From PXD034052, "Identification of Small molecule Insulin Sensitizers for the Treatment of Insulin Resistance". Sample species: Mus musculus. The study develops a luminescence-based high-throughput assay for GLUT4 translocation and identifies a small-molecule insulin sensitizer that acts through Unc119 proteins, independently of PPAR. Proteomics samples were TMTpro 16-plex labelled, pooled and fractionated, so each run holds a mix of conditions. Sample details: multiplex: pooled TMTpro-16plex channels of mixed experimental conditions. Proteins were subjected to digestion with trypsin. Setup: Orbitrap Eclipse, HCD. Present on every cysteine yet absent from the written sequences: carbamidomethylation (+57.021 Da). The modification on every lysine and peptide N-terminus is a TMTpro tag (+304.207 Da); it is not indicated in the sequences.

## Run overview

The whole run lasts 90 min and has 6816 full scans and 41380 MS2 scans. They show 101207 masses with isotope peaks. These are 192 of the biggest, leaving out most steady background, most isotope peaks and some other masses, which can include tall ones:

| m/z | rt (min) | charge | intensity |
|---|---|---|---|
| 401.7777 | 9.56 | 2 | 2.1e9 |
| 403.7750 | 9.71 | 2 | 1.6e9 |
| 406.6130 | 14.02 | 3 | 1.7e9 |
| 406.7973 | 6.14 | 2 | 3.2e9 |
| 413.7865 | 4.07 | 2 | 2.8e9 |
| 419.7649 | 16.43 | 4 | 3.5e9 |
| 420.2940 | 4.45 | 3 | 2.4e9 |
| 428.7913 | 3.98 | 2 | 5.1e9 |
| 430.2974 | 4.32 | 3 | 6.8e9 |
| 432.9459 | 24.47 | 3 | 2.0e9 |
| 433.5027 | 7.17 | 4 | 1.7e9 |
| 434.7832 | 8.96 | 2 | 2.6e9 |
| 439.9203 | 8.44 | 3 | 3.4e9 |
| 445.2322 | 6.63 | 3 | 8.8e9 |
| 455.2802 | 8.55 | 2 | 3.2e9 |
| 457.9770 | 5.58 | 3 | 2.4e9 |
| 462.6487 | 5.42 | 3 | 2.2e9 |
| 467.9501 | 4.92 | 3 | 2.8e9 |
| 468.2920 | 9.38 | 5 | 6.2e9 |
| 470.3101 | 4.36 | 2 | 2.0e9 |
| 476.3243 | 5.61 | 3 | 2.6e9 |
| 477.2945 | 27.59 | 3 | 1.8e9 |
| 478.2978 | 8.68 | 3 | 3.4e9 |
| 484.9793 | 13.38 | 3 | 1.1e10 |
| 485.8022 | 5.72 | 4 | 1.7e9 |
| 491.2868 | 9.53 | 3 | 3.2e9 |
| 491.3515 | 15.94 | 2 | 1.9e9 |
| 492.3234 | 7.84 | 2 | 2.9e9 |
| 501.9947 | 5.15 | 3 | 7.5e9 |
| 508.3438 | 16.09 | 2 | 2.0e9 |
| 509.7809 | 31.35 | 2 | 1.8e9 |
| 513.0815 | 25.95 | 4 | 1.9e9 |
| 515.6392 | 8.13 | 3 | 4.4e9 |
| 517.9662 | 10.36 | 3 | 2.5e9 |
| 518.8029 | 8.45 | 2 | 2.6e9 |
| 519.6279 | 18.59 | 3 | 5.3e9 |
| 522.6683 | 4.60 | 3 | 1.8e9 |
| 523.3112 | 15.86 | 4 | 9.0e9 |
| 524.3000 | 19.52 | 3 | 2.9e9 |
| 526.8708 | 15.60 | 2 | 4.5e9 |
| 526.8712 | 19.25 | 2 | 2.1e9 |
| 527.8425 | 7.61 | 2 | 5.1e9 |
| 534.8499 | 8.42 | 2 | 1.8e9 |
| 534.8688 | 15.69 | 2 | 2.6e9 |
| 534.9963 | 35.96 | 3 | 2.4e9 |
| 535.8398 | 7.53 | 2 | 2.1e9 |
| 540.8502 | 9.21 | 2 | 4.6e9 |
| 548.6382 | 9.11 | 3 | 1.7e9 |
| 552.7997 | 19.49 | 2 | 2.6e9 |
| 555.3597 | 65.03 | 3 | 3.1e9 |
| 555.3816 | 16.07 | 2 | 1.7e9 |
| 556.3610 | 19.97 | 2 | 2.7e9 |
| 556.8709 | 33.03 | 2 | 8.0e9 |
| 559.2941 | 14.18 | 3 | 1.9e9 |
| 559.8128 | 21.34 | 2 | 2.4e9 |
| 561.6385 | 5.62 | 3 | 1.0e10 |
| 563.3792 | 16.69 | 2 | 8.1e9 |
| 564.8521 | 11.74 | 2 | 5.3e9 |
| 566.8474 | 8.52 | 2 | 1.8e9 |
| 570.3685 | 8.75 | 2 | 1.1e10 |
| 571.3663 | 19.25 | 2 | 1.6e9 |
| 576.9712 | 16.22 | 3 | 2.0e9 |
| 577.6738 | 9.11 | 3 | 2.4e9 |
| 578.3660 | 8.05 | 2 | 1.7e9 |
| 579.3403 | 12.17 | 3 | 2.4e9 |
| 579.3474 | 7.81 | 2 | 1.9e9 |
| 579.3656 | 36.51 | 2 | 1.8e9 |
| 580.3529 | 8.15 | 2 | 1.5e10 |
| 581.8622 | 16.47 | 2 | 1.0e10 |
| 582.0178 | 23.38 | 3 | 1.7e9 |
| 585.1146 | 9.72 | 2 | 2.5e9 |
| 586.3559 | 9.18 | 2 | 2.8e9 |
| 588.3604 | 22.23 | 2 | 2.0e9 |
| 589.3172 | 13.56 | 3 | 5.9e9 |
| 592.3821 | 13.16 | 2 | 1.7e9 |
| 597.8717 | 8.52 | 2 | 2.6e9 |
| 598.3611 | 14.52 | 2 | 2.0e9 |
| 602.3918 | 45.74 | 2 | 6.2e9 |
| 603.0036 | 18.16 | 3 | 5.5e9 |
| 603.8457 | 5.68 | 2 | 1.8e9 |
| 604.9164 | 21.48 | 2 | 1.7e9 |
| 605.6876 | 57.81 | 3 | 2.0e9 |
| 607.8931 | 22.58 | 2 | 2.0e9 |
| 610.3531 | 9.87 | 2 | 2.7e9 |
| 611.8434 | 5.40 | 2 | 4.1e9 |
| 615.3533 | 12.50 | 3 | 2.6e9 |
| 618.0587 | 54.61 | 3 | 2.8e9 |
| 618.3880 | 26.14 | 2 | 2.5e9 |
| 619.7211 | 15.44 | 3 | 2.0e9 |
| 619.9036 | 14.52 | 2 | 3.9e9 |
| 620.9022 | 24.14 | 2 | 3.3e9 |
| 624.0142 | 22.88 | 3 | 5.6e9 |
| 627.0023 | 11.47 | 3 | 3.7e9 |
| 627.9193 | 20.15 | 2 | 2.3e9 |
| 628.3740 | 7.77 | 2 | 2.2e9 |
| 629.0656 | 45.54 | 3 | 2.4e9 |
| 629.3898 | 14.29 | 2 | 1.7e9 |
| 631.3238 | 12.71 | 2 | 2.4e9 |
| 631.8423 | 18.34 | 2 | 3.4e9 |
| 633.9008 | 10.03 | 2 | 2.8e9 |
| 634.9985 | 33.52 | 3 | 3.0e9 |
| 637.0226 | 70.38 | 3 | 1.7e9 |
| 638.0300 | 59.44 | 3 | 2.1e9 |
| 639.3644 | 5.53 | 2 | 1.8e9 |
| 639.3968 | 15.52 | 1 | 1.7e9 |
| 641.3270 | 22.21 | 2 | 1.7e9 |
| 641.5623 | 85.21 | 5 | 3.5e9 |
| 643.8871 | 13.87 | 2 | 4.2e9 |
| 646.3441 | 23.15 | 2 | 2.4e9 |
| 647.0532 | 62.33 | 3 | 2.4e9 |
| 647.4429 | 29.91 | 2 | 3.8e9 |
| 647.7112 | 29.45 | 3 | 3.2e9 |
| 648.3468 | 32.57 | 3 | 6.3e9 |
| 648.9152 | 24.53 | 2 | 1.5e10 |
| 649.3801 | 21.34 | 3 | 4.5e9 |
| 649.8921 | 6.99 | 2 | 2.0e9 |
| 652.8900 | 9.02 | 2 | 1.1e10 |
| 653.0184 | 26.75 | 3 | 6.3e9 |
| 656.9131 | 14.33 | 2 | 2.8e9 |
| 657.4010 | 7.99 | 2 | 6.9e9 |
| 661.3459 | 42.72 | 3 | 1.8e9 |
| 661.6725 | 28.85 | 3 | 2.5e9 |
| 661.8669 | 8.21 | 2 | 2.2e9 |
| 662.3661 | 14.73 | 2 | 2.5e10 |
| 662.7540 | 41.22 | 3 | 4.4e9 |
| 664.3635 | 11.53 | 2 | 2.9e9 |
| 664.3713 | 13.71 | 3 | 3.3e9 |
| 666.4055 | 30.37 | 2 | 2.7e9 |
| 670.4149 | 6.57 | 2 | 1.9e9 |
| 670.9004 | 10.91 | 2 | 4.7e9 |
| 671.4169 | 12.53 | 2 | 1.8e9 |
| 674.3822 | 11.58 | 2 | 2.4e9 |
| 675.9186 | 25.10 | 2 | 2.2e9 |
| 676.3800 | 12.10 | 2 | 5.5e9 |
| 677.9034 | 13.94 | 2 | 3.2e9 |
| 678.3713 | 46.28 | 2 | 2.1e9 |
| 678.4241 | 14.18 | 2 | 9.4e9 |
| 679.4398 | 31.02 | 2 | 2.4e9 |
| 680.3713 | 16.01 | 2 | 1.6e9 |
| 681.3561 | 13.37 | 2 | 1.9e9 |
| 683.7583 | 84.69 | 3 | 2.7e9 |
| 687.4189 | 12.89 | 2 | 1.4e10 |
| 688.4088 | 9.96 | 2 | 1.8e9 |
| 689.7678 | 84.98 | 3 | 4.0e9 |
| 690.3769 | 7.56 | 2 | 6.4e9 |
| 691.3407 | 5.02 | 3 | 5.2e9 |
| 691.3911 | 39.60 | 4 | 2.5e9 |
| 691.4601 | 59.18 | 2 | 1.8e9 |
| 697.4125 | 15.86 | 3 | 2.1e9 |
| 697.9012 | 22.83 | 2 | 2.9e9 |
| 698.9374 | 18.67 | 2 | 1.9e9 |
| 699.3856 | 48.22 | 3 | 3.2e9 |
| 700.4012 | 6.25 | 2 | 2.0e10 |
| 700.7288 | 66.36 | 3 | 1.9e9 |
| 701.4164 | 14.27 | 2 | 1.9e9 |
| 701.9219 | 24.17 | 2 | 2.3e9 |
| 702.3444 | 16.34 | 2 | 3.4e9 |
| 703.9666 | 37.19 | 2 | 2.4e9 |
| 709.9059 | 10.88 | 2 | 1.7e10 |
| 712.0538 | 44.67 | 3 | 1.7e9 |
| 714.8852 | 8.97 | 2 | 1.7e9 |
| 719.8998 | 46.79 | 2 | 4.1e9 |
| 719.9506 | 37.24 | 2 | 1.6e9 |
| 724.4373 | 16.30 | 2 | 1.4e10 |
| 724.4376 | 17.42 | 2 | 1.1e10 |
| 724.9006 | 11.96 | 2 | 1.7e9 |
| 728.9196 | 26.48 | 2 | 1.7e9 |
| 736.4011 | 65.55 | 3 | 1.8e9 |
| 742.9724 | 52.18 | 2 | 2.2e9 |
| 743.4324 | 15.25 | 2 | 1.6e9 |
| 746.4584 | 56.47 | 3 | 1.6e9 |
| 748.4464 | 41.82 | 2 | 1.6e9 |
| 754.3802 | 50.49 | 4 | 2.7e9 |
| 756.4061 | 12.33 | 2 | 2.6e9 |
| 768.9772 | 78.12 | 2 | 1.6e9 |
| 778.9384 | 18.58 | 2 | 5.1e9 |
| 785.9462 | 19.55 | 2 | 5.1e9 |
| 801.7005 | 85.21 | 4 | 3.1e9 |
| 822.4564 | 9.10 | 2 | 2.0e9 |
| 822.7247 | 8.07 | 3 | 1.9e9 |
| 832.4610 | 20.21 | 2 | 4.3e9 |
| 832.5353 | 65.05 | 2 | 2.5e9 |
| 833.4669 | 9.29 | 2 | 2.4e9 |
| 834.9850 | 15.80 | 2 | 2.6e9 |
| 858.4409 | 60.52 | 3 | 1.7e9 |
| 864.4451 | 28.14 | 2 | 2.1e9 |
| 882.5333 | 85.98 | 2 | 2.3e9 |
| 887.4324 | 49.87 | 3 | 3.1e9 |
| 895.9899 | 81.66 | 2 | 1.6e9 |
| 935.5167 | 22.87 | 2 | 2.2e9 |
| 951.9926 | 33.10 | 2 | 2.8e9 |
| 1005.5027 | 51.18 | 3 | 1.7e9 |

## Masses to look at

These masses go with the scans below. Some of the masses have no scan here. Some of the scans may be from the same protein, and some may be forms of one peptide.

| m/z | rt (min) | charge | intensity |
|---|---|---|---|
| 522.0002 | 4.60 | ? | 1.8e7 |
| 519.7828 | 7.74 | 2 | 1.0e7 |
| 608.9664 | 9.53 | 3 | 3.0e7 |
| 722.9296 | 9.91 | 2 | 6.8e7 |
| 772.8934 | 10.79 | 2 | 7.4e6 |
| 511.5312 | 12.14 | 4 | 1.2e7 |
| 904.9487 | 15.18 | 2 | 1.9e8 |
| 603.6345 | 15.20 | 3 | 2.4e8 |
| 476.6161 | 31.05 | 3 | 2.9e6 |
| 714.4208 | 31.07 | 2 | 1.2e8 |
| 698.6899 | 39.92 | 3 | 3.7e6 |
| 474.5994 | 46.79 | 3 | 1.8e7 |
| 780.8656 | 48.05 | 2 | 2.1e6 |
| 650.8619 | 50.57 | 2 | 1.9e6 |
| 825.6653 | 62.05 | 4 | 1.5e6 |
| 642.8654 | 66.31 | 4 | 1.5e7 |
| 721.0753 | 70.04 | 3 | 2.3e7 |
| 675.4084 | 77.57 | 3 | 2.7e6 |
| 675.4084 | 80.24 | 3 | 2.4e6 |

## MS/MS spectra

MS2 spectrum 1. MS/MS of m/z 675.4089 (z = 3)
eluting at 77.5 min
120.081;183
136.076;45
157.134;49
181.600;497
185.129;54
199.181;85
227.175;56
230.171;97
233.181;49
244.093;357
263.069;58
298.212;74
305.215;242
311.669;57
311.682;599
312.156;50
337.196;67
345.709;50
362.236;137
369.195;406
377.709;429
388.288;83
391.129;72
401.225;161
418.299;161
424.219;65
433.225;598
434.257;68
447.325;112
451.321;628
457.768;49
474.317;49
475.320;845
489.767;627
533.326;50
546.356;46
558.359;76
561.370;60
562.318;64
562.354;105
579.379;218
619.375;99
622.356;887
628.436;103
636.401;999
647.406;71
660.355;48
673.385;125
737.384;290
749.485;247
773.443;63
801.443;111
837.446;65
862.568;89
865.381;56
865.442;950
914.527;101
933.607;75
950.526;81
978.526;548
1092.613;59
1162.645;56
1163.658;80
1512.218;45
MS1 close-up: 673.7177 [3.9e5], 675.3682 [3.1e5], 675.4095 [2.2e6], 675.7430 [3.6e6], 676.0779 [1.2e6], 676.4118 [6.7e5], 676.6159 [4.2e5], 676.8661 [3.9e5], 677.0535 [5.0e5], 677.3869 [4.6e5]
Peptide call: GIM[Oxidation]DQLIALLGQK
Confidence: 99%
Assignments: 157.134 int(IA-28), 185.129 int(IA), 199.181 int(LI-28), 227.175 int(LI), 244.093 int(DQ), 263.069 int(M[Oxidation]D), 298.212 int(LIA), 305.215 whole tag, 362.236 b1, 391.129 int(M[Oxidation]DQ), 447.325 a2, 451.321 y1, 475.320 b2, 558.359 b3-64, 561.370 y2-18, 562.354 y2-17, 579.379 y2, 619.375 y3-17, 622.356 b3, 636.401 y3, 673.385 b4-64, 737.384 b4, 749.485 y4, 801.443 b5-64, 837.446 a5, 862.568 y5, 865.442 b5, 914.527 b6-64, 933.607 y6, 950.526 a6, 978.526 b6, 1162.645 b8, 1163.658 b8 13C

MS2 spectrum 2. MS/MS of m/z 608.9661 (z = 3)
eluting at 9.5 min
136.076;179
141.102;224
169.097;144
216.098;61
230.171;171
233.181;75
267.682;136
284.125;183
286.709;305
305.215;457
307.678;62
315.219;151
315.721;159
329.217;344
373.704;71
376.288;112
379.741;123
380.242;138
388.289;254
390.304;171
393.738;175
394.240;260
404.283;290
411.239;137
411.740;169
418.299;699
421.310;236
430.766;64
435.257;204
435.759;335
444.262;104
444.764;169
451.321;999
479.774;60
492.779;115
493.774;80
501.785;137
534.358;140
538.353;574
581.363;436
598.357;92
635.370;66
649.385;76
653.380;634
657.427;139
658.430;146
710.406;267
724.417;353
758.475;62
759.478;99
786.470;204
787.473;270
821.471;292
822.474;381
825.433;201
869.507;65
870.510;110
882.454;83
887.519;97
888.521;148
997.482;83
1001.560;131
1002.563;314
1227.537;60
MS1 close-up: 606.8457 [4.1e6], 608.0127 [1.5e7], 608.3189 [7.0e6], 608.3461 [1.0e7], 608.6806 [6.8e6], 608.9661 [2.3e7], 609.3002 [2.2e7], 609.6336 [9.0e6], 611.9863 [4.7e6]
Peptide call: IYEDGDDDM[Oxidation]K
Confidence: 99%
Assignments: 136.076 imm. Y, 305.215 whole tag, 390.304 a1, 418.299 b1, 451.321 y1, 534.358 y2-64, 581.363 b2, 598.357 y2, 649.385 y3-64, 710.406 b3, 825.433 b4, 882.454 b5, 997.482 b6, 1227.537 b8

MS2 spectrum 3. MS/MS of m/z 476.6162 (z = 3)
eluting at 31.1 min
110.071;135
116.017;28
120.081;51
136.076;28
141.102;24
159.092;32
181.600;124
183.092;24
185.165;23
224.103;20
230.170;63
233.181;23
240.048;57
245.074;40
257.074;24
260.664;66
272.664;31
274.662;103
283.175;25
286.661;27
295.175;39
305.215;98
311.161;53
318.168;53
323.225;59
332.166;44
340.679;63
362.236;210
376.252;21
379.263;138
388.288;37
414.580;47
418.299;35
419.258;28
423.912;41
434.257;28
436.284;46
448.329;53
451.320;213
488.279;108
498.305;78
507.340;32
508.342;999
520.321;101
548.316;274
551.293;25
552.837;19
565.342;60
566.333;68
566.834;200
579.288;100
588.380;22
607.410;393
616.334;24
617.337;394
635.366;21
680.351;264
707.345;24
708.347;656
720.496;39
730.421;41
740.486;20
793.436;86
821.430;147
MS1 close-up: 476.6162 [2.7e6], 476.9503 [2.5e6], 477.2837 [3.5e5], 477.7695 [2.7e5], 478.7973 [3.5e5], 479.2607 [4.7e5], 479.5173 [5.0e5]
Peptide call: GWCIVGK
Confidence: 98%
Assignments: 159.092 imm. W, 305.215 whole tag, 362.236 b1, 451.320 y1, 508.342 y2, 520.321 a2, 548.316 b2, 607.410 y3, 680.351 a3, 708.347 b3, 720.496 y4, 793.436 a4, 821.430 b4

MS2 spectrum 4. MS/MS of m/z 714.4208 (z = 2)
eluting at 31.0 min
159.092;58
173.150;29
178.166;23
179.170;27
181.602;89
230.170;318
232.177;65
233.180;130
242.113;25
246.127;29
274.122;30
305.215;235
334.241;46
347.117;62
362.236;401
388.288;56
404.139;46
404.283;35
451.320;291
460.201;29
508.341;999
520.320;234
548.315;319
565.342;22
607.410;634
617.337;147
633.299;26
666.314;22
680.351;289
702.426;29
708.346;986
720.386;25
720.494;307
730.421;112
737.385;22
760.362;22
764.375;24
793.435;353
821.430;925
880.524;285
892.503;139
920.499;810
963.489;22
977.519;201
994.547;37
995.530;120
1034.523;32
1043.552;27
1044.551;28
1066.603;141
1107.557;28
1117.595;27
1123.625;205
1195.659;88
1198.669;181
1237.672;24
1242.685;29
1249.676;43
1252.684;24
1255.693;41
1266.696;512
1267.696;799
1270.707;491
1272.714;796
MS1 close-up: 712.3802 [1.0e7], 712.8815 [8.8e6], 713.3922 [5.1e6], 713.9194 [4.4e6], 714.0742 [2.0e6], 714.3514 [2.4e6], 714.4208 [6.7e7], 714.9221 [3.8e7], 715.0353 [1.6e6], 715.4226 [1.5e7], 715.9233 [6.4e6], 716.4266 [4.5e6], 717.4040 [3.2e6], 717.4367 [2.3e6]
Same neutral mass as scan 3, in a different charge state and at about the same time. Shared peaks include that scan's b1, b2, b3, b4, y1, y2, y3 and y4.
Peptide call: GWCIVGK
Confidence: 98%
Assignments: 159.092 imm. W, 246.127 int(CI-28), 274.122 int(CI), 305.215 whole tag, 334.241 a1, 347.117 int(WC), 362.236 b1, 451.320 y1, 460.201 int(WCI), 508.341 y2, 520.320 a2, 548.315 b2, 607.410 y3, 680.351 a3, 708.346 b3, 720.494 y4, 793.435 a4, 821.430 b4, 880.524 y5, 892.503 a5, 920.499 b5, 977.519 b6, 1066.603 y6

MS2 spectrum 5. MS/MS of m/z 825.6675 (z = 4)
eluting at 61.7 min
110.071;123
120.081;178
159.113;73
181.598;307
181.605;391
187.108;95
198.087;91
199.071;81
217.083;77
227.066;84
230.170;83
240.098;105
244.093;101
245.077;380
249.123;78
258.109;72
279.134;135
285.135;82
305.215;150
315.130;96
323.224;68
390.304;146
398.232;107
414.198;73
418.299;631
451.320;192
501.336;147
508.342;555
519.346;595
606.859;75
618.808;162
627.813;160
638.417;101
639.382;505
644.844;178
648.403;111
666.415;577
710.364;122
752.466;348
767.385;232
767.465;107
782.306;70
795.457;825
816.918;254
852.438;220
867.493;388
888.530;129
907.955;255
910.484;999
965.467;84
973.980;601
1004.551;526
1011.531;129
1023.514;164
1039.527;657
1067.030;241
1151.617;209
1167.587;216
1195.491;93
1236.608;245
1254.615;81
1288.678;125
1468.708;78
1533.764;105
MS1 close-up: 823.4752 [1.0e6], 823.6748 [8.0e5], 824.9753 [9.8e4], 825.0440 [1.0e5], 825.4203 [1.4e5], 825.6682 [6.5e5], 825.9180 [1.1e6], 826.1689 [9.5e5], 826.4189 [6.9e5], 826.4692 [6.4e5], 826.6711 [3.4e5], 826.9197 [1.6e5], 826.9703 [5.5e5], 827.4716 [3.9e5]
Peptide call: ITFEDEQSVDQAVNMHFHDIMGK
Confidence: 99%
Assignments: 110.071 imm. H, 120.081 imm. F, 159.113 int(SV-28), 187.108 int(SV), 217.083 int(ED-28), 227.066 int(ED-18), 240.098 int(EQ-18), 244.093 int(DQ), 245.077 int(ED), 249.123 int(TF), 258.109 int(EQ), 285.135 int(HF), 305.215 whole tag, 315.130 int(DQA), 390.304 a1, 414.198 int(VDQA), 418.299 b1, 451.320 y1, 501.336 b2-18, 508.342 y2, 519.346 b2, 638.417 a3, 639.382 y3, 644.844 y8^2+, 648.403 b3-18, 666.415 b3, 710.364 y9^2+, 752.466 y4, 767.385 y10^2+, 767.465 a4, 795.457 b4, 816.918 y11^2+, 852.438 y12^2+, 867.493 y5, 907.955 y13-17^2+, 910.484 b5, 965.467 y14-17^2+, 973.980 y14^2+, 1004.551 y6, 1011.531 a6, 1023.514 y15^2+, 1039.527 b6, 1067.030 y16^2+, 1151.617 y7, 1167.587 b7, 1236.608 b8-18, 1254.615 b8, 1288.678 y8, 1468.708 b10, 1533.764 y10

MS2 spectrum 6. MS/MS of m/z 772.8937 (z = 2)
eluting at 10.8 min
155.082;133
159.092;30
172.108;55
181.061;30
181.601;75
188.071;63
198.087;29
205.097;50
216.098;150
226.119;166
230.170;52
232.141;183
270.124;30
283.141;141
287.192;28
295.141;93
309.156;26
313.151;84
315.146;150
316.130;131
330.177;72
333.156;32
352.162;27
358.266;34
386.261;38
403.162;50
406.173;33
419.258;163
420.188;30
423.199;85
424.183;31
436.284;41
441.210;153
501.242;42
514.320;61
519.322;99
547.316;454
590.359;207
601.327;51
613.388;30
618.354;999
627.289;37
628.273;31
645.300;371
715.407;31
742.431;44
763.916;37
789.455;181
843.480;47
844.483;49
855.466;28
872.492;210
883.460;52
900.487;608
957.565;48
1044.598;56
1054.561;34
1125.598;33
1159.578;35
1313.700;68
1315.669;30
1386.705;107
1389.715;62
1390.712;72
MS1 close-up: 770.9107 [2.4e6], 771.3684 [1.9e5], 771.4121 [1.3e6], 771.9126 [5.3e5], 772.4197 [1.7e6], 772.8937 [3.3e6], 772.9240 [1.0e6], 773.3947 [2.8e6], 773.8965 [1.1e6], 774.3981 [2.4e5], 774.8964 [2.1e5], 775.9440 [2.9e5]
Peptide call: NQAPGQPGASQW
Confidence: 99%
Assignments: 155.082 int(PG), 159.092 imm. W, 198.087 int(SQ-18), 205.097 y1, 216.098 int(SQ), 226.119 int(QP), 283.141 int(PGQ), 313.151 int(PGAS), 315.146 y2-18, 316.130 y2-17, 333.156 y2, 403.162 y3-17, 419.258 b1, 420.188 y3, 441.210 int(PGASQ), 519.322 a2, 547.316 b2, 590.359 a3, 601.327 b3-17, 618.354 b3, 627.289 y6-18, 628.273 y6-17, 645.300 y6, 715.407 b4, 872.492 a6, 883.460 b6-17, 900.487 b6, 1054.561 b8, 1125.598 b9

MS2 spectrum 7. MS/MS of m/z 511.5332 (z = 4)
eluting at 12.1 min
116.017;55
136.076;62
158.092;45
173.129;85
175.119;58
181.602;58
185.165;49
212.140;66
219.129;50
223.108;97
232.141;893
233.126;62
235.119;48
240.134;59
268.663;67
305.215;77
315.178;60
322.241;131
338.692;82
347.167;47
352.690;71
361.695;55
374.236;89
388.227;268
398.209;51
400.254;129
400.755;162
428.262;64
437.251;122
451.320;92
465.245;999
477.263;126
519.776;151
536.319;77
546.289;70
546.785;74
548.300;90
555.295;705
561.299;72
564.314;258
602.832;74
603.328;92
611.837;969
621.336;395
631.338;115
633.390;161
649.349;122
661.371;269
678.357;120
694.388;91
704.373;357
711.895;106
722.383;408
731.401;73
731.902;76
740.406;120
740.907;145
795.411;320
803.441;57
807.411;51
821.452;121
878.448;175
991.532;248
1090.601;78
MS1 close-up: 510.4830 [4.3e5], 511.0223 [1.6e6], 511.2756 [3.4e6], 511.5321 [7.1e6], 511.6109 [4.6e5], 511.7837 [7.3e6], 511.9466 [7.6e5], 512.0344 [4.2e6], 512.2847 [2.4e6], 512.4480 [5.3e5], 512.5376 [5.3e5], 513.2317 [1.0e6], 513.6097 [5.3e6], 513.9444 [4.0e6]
Peptide call: CVGTVLASRPHTLDGR
Confidence: 99%
Assignments: 158.092 y1-17, 175.119 y1, 232.141 y2, 235.119 int(PH), 305.215 whole tag, 315.178 int(ASR), 347.167 y3, 398.209 y7^2+, 428.262 int(LASR), 437.251 a1, 465.245 b1, 519.776 y9^2+, 536.319 a2, 546.289 y10-18^2+, 546.785 y10-17^2+, 555.295 y10^2+, 561.299 y5, 564.314 b2, 602.832 y11-18^2+, 603.328 b3-18, 611.837 y11^2+, 621.336 b3, 661.371 y12^2+, 694.388 a4, 704.373 b4-18, 711.895 y13^2+, 722.383 b4, 731.401 y14-18^2+, 731.902 y14-18^2+ 13C, 740.406 y14^2+, 740.907 y14^2+ 13C, 795.411 y7, 803.441 b5-18, 821.452 b5

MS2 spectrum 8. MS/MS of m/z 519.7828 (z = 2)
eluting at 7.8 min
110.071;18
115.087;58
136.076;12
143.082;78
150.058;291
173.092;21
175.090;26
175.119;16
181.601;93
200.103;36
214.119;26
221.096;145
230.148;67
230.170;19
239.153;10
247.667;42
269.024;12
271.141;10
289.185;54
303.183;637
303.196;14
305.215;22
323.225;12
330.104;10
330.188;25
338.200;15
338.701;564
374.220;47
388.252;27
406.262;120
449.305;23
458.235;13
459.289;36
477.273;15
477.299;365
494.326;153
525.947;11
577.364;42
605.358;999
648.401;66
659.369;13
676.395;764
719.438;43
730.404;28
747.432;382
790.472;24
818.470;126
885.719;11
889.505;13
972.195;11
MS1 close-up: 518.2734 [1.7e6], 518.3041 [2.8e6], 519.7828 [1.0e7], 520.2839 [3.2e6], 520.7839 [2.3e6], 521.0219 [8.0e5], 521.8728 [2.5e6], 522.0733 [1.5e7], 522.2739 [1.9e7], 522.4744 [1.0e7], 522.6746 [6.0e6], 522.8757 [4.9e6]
Peptide call: TAQAAAAM
Confidence: 99%
Assignments: 115.087 int(AA-28), 143.082 int(AA), 150.058 y1, 200.103 int(AQ), 214.119 int(AAA), 221.096 y2, 271.141 int(AQA), 305.215 whole tag, 406.262 b1, 449.305 a2, 459.289 b2-18, 477.299 b2, 577.364 a3, 605.358 b3, 648.401 a4, 659.369 b4-17, 676.395 b4, 719.438 a5, 730.404 b5-17, 747.432 b5, 790.472 a6, 818.470 b6, 889.505 b7

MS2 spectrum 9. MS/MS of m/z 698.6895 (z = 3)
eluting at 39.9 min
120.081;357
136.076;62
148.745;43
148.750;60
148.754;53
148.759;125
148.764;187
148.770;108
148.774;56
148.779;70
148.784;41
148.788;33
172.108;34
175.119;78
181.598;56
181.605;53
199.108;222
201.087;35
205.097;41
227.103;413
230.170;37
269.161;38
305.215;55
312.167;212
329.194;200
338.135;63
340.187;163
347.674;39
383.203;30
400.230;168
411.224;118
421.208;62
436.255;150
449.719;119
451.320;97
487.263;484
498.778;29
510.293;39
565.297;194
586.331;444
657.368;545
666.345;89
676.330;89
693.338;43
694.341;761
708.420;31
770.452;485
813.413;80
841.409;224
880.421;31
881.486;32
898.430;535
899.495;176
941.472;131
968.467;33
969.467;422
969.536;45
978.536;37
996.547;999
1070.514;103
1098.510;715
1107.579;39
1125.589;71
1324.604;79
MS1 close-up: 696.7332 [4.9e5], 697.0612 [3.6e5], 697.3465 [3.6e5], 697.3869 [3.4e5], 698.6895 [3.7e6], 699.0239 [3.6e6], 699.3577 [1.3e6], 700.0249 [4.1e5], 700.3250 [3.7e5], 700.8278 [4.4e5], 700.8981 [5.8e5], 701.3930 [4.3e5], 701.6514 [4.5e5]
Peptide call: MEEFGAEPELAVSAPGR
Confidence: 99%
Assignments: 120.081 imm. F, 175.119 y1, 199.108 int(EP-28), 201.087 int(AE), 205.097 int(FG), 227.103 int(EP), 305.215 whole tag, 312.167 y3-17, 329.194 y3, 340.187 int(PEL), 383.203 y4-17, 400.230 y4, 411.224 int(PELA), 436.255 b1, 487.263 y5, 498.778 y10^2+, 510.293 int(PELAV), 565.297 b2, 586.331 y6, 657.368 y7, 666.345 a3, 676.330 b3-18, 694.341 b3, 770.452 y8, 813.413 a4, 841.409 b4, 880.421 b5-18, 881.486 y9-18, 898.430 b5, 899.495 y9, 941.472 a6, 969.467 b6, 978.536 y10-18, 996.547 y10, 1070.514 a7, 1098.510 b7, 1107.579 y11-18, 1125.589 y11, 1324.604 b9

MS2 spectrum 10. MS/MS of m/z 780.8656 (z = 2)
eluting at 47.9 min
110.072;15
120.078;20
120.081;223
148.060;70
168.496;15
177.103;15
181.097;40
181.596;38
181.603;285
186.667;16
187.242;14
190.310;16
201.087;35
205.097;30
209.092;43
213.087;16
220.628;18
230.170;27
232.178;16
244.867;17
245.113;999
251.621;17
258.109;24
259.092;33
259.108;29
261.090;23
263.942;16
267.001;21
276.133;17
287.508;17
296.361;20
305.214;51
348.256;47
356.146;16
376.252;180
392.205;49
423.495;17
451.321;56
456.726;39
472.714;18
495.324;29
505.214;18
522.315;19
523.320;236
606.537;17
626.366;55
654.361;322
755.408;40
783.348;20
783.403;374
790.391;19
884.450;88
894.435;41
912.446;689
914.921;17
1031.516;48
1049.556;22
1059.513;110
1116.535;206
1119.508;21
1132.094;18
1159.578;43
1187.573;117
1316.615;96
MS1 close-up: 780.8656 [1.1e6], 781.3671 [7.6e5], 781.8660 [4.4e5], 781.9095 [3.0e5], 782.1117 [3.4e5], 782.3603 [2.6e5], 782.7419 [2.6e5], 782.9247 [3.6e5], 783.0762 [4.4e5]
Peptide call: AFMEEFGAEPE
Confidence: 99%
Assignments: 120.081 imm. F, 148.060 y1, 177.103 int(FG-28), 201.087 int(AE), 205.097 int(FG), 245.113 y2, 258.109 int(GAE), 259.092 int(EE), 261.090 int(ME), 276.133 int(FGA), 305.214 whole tag, 348.256 a1, 356.146 y3-18, 376.252 b1, 495.324 a2, 523.320 b2, 626.366 a3, 654.361 b3, 755.408 a4, 783.403 b4, 884.450 a5, 894.435 b5-18, 912.446 b5, 1031.516 a6, 1059.513 b6, 1116.535 b7, 1159.578 a8, 1187.573 b8, 1316.615 b9

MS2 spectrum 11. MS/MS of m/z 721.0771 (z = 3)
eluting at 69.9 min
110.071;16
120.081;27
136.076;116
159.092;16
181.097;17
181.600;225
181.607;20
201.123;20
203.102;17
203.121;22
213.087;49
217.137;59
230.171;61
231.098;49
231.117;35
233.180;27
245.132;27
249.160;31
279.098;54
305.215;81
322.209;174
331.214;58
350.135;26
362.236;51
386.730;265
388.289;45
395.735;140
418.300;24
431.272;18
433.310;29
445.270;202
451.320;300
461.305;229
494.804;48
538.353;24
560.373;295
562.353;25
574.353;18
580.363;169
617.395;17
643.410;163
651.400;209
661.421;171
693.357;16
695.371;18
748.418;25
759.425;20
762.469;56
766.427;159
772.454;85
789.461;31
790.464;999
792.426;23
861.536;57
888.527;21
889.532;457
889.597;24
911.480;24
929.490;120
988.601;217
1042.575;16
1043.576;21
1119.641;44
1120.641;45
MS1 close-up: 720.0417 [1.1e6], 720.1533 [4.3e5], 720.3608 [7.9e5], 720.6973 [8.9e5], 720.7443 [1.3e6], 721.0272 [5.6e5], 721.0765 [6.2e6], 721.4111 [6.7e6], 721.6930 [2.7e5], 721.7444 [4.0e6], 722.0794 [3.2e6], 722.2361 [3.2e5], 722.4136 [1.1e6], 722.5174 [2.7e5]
Peptide call: GVVTEVVMIYDAEK
Confidence: 99%
Assignments: 136.076 imm. Y, 201.123 int(VT), 203.102 int(TE-28), 203.121 int(VM-28), 213.087 int(TE-18), 217.137 int(MI-28), 231.098 int(TE), 231.117 int(VM), 245.132 int(MI), 279.098 int(YD), 305.215 whole tag, 350.135 int(YDA), 362.236 b1, 433.310 a2, 451.320 y1, 461.305 b2, 560.373 b3, 562.353 y2-18, 580.363 y2, 643.410 b4-18, 651.400 y3, 661.421 b4, 748.418 y4-18, 762.469 a5, 766.427 y4, 772.454 b5-18, 790.464 b5, 792.426 y11-18^2+, 861.536 a6, 889.532 b6, 911.480 y5-18, 929.490 y5, 988.601 b7, 1042.575 y6, 1119.641 b8, 1120.641 b8 13C

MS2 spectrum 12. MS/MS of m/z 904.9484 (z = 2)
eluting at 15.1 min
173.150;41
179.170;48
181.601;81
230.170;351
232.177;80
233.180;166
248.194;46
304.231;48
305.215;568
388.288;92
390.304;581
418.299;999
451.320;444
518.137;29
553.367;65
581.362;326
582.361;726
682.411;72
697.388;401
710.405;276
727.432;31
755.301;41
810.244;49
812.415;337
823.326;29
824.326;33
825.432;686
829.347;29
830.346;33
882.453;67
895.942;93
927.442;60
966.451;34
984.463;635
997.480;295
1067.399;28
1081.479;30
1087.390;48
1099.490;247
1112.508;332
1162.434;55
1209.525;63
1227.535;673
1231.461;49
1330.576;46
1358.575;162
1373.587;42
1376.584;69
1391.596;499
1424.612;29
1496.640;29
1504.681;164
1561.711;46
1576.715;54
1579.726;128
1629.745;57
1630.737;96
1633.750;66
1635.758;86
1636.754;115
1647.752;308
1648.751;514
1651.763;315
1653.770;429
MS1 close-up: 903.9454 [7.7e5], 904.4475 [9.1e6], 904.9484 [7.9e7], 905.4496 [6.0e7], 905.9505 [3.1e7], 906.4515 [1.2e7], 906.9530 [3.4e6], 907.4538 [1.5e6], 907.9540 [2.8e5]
Against scan 2, the neutral mass is about 15.99 Da lighter. Shared peaks include scan 2's b1, b2, b3, b4, b5, b6, b8 and y1. Moved by the same mass: that scan's y2 to 582.361.
Peptide call: IYEDGDDDMK
Confidence: 99%
Assignments: 305.215 whole tag, 390.304 a1, 418.299 b1, 451.320 y1, 553.367 a2, 581.362 b2, 582.361 y2, 682.411 a3, 697.388 y3, 710.405 b3, 812.415 y4, 825.432 b4, 882.453 b5, 895.942 precursor-18^2+, 927.442 y5, 966.451 y6-18, 984.463 y6, 997.480 b6, 1081.479 y7-18, 1099.490 y7, 1112.508 b7, 1209.525 b8-18, 1227.535 b8, 1330.576 a9, 1358.575 b9, 1373.587 y9-18, 1391.596 y9

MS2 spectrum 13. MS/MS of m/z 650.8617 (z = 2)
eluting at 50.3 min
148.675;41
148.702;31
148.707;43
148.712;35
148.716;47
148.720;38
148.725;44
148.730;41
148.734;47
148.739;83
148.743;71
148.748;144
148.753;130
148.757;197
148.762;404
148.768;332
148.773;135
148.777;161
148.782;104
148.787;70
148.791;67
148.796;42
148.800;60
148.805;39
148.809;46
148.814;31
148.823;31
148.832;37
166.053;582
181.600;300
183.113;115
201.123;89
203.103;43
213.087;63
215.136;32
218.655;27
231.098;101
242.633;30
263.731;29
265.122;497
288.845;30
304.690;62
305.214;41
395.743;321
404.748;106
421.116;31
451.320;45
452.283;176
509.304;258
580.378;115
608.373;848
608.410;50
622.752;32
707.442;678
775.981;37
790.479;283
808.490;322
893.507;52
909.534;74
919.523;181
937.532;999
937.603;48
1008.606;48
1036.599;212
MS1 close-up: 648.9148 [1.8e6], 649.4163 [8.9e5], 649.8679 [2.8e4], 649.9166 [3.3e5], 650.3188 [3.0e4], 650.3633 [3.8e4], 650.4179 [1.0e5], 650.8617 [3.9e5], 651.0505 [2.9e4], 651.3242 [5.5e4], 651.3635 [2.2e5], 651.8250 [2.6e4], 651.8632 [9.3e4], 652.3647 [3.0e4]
Peptide call: FGVVTEVVM[Oxidation]
Confidence: 99%
Assignments: 166.053 y1, 201.123 y2-64, 203.103 int(TE-28), 213.087 int(TE-18), 231.098 int(TE), 265.122 y2, 305.214 whole tag, 452.283 b1, 509.304 b2, 580.378 a3, 608.373 b3, 707.442 b4, 790.479 b5-18, 808.490 b5, 909.534 a6, 919.523 b6-18, 937.532 b6, 1008.606 a7, 1036.599 b7

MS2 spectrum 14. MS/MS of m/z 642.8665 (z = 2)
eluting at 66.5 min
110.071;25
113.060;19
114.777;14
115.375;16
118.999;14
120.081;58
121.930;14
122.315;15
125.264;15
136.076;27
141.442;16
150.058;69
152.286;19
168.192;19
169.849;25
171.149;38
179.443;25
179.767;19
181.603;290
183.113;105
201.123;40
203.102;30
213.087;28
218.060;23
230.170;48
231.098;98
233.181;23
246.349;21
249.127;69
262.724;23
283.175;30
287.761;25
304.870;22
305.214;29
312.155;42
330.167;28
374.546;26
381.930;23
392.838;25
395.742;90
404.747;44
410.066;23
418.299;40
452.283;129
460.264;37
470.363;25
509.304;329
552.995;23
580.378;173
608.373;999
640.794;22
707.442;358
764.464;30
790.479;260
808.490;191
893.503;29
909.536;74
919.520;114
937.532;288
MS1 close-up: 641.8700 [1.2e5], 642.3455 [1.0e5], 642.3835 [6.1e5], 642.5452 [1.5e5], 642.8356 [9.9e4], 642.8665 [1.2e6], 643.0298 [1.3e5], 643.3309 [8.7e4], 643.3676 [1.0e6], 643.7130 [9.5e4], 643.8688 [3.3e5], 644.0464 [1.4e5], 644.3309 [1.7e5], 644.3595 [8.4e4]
Compared with scan 13, this peptide measures about 15.99 Da lighter. Recurring here: that scan's b1, b2, b3, b4, b5 and b6. Shifted by that mass: scan 13's y1 to 150.058, y2 to 249.127.
Peptide call: FGVVTEVVM
Confidence: 99%
Assignments: 120.081 imm. F, 150.058 y1, 183.113 int(VT-18), 201.123 int(VT), 203.102 int(TE-28), 213.087 int(TE-18), 231.098 int(TE), 249.127 y2, 305.214 whole tag, 312.155 int(VTE-18), 330.167 int(VTE), 452.283 b1, 509.304 b2, 580.378 a3, 608.373 b3, 707.442 b4, 790.479 b5-18, 808.490 b5, 909.536 a6, 919.520 b6-18, 937.532 b6

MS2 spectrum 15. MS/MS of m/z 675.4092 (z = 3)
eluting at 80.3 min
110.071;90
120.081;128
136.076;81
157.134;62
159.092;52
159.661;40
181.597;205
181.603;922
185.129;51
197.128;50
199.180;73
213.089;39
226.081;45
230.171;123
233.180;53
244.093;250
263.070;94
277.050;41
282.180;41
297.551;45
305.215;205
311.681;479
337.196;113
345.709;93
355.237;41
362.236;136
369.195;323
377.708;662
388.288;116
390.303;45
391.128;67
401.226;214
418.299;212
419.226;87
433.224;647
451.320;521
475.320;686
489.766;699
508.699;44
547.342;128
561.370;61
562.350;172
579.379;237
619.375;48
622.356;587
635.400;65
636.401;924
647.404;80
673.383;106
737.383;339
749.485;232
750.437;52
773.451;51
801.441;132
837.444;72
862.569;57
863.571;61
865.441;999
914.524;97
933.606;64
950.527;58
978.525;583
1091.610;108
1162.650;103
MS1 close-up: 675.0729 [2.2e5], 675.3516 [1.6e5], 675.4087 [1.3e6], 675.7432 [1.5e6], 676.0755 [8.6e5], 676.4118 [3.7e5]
The same precursor as scan 1, but 3 min later. Shared peaks include scan 1's b6, b8, y1, y2, y3, y4, y5 and y6.
Peptide call: GIM[Oxidation]DQLIALLGQK
Confidence: 99%
Assignments: 157.134 int(IA-28), 185.129 int(IA), 244.093 int(DQ), 263.070 int(M[Oxidation]D), 305.215 whole tag, 355.237 int(QLI), 362.236 b1, 391.128 int(M[Oxidation]DQ), 451.320 y1, 475.320 b2, 561.370 y2-18, 562.350 y2-17, 579.379 y2, 619.375 y3-17, 622.356 b3, 636.401 y3, 673.383 b4-64, 737.383 b4, 749.485 y4, 801.441 b5-64, 837.444 a5, 862.569 y5, 863.571 y5 13C, 865.441 b5, 914.524 b6-64, 933.606 y6, 950.527 a6, 978.525 b6, 1091.610 b7, 1162.650 b8

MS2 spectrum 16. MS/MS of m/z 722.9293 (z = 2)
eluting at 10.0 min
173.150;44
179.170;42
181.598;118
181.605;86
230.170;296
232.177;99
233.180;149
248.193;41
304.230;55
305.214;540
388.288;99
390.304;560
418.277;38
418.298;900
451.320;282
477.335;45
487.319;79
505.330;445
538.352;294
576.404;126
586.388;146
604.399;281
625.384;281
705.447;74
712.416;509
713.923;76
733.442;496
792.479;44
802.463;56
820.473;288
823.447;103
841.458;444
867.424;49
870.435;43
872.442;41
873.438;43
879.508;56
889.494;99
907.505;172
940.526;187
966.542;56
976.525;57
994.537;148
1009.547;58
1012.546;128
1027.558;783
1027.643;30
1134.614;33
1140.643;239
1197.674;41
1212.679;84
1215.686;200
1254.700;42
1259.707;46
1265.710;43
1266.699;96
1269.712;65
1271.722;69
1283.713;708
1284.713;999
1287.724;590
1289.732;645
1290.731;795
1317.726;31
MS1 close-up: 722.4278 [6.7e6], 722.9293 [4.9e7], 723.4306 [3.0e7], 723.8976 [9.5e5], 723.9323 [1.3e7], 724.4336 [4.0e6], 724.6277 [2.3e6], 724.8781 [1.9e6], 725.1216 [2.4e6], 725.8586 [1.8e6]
Peptide call: ISVESSSK
Confidence: 99%
Assignments: 305.214 whole tag, 390.304 a1, 418.298 b1, 451.320 y1, 477.335 a2, 487.319 b2-18, 505.330 b2, 538.352 y2, 576.404 a3, 586.388 b3-18, 604.399 b3, 625.384 y3, 705.447 a4, 712.416 y4, 713.923 precursor-18^2+, 733.442 b4, 792.479 a5, 802.463 b5-18, 820.473 b5, 823.447 y5-18, 841.458 y5, 879.508 a6, 889.494 b6-18, 907.505 b6, 940.526 y6, 966.542 a7, 976.525 b7-18, 994.537 b7, 1009.547 y7-18, 1027.558 y7

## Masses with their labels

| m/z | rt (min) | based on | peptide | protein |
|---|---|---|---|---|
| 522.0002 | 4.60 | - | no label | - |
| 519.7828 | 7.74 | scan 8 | TAQAAAAM | Galk1 |
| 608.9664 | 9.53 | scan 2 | IYEDGDDDM[Oxidation]K | Cacybp |
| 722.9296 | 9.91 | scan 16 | ISVESSSK | Cacybp |
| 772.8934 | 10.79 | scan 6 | NQAPGQPGASQW | Dazap1 |
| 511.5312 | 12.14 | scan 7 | CVGTVLASRPHTLDGR | Dazap1 |
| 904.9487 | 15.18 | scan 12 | IYEDGDDDMK | Cacybp |
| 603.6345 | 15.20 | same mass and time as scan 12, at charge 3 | IYEDGDDDMK | Cacybp |
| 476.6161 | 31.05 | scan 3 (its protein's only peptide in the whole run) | GWCIVGK | Rnf121 (rests on one peptide) |
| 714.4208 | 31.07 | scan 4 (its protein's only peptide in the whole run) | GWCIVGK | Rnf121 (rests on one peptide) |
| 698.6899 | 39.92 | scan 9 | MEEFGAEPELAVSAPGR | Galk1 |
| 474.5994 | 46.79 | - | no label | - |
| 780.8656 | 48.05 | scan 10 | AFMEEFGAEPE | Galk1 |
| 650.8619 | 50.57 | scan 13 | FGVVTEVVM[Oxidation] | Dazap1 |
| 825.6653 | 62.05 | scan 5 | ITFEDEQSVDQAVNMHFHDIMGK | Dazap1 |
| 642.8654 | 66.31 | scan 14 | FGVVTEVVM | Dazap1 |
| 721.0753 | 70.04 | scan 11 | GVVTEVVMIYDAEK | Dazap1 |
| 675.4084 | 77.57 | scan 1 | GIM[Oxidation]DQLIALLGQK | Galk1 |
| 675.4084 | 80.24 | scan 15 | GIM[Oxidation]DQLIALLGQK | Galk1 |

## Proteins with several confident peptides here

- Scans 1, 8, 9, 10 and 15: 4 peptides of Galactokinase (Galk1, Q9R0N0). These scans cover residues 19-37, 183-195 and 288-295 of its 392 residues.
- Scans 2, 12 and 16: 2 peptides of Calcyclin-binding protein (Cacybp, Q9CXW3). These scans cover residues 137-144 and 199-208 of its 229 residues.
- Scans 5, 6, 7, 11, 13 and 14: 5 peptides of DAZ-associated protein 1 (Dazap1, Q9JII5). These scans cover residues 63-78, 136-150, 159-181 and 195-206 of its 406 residues.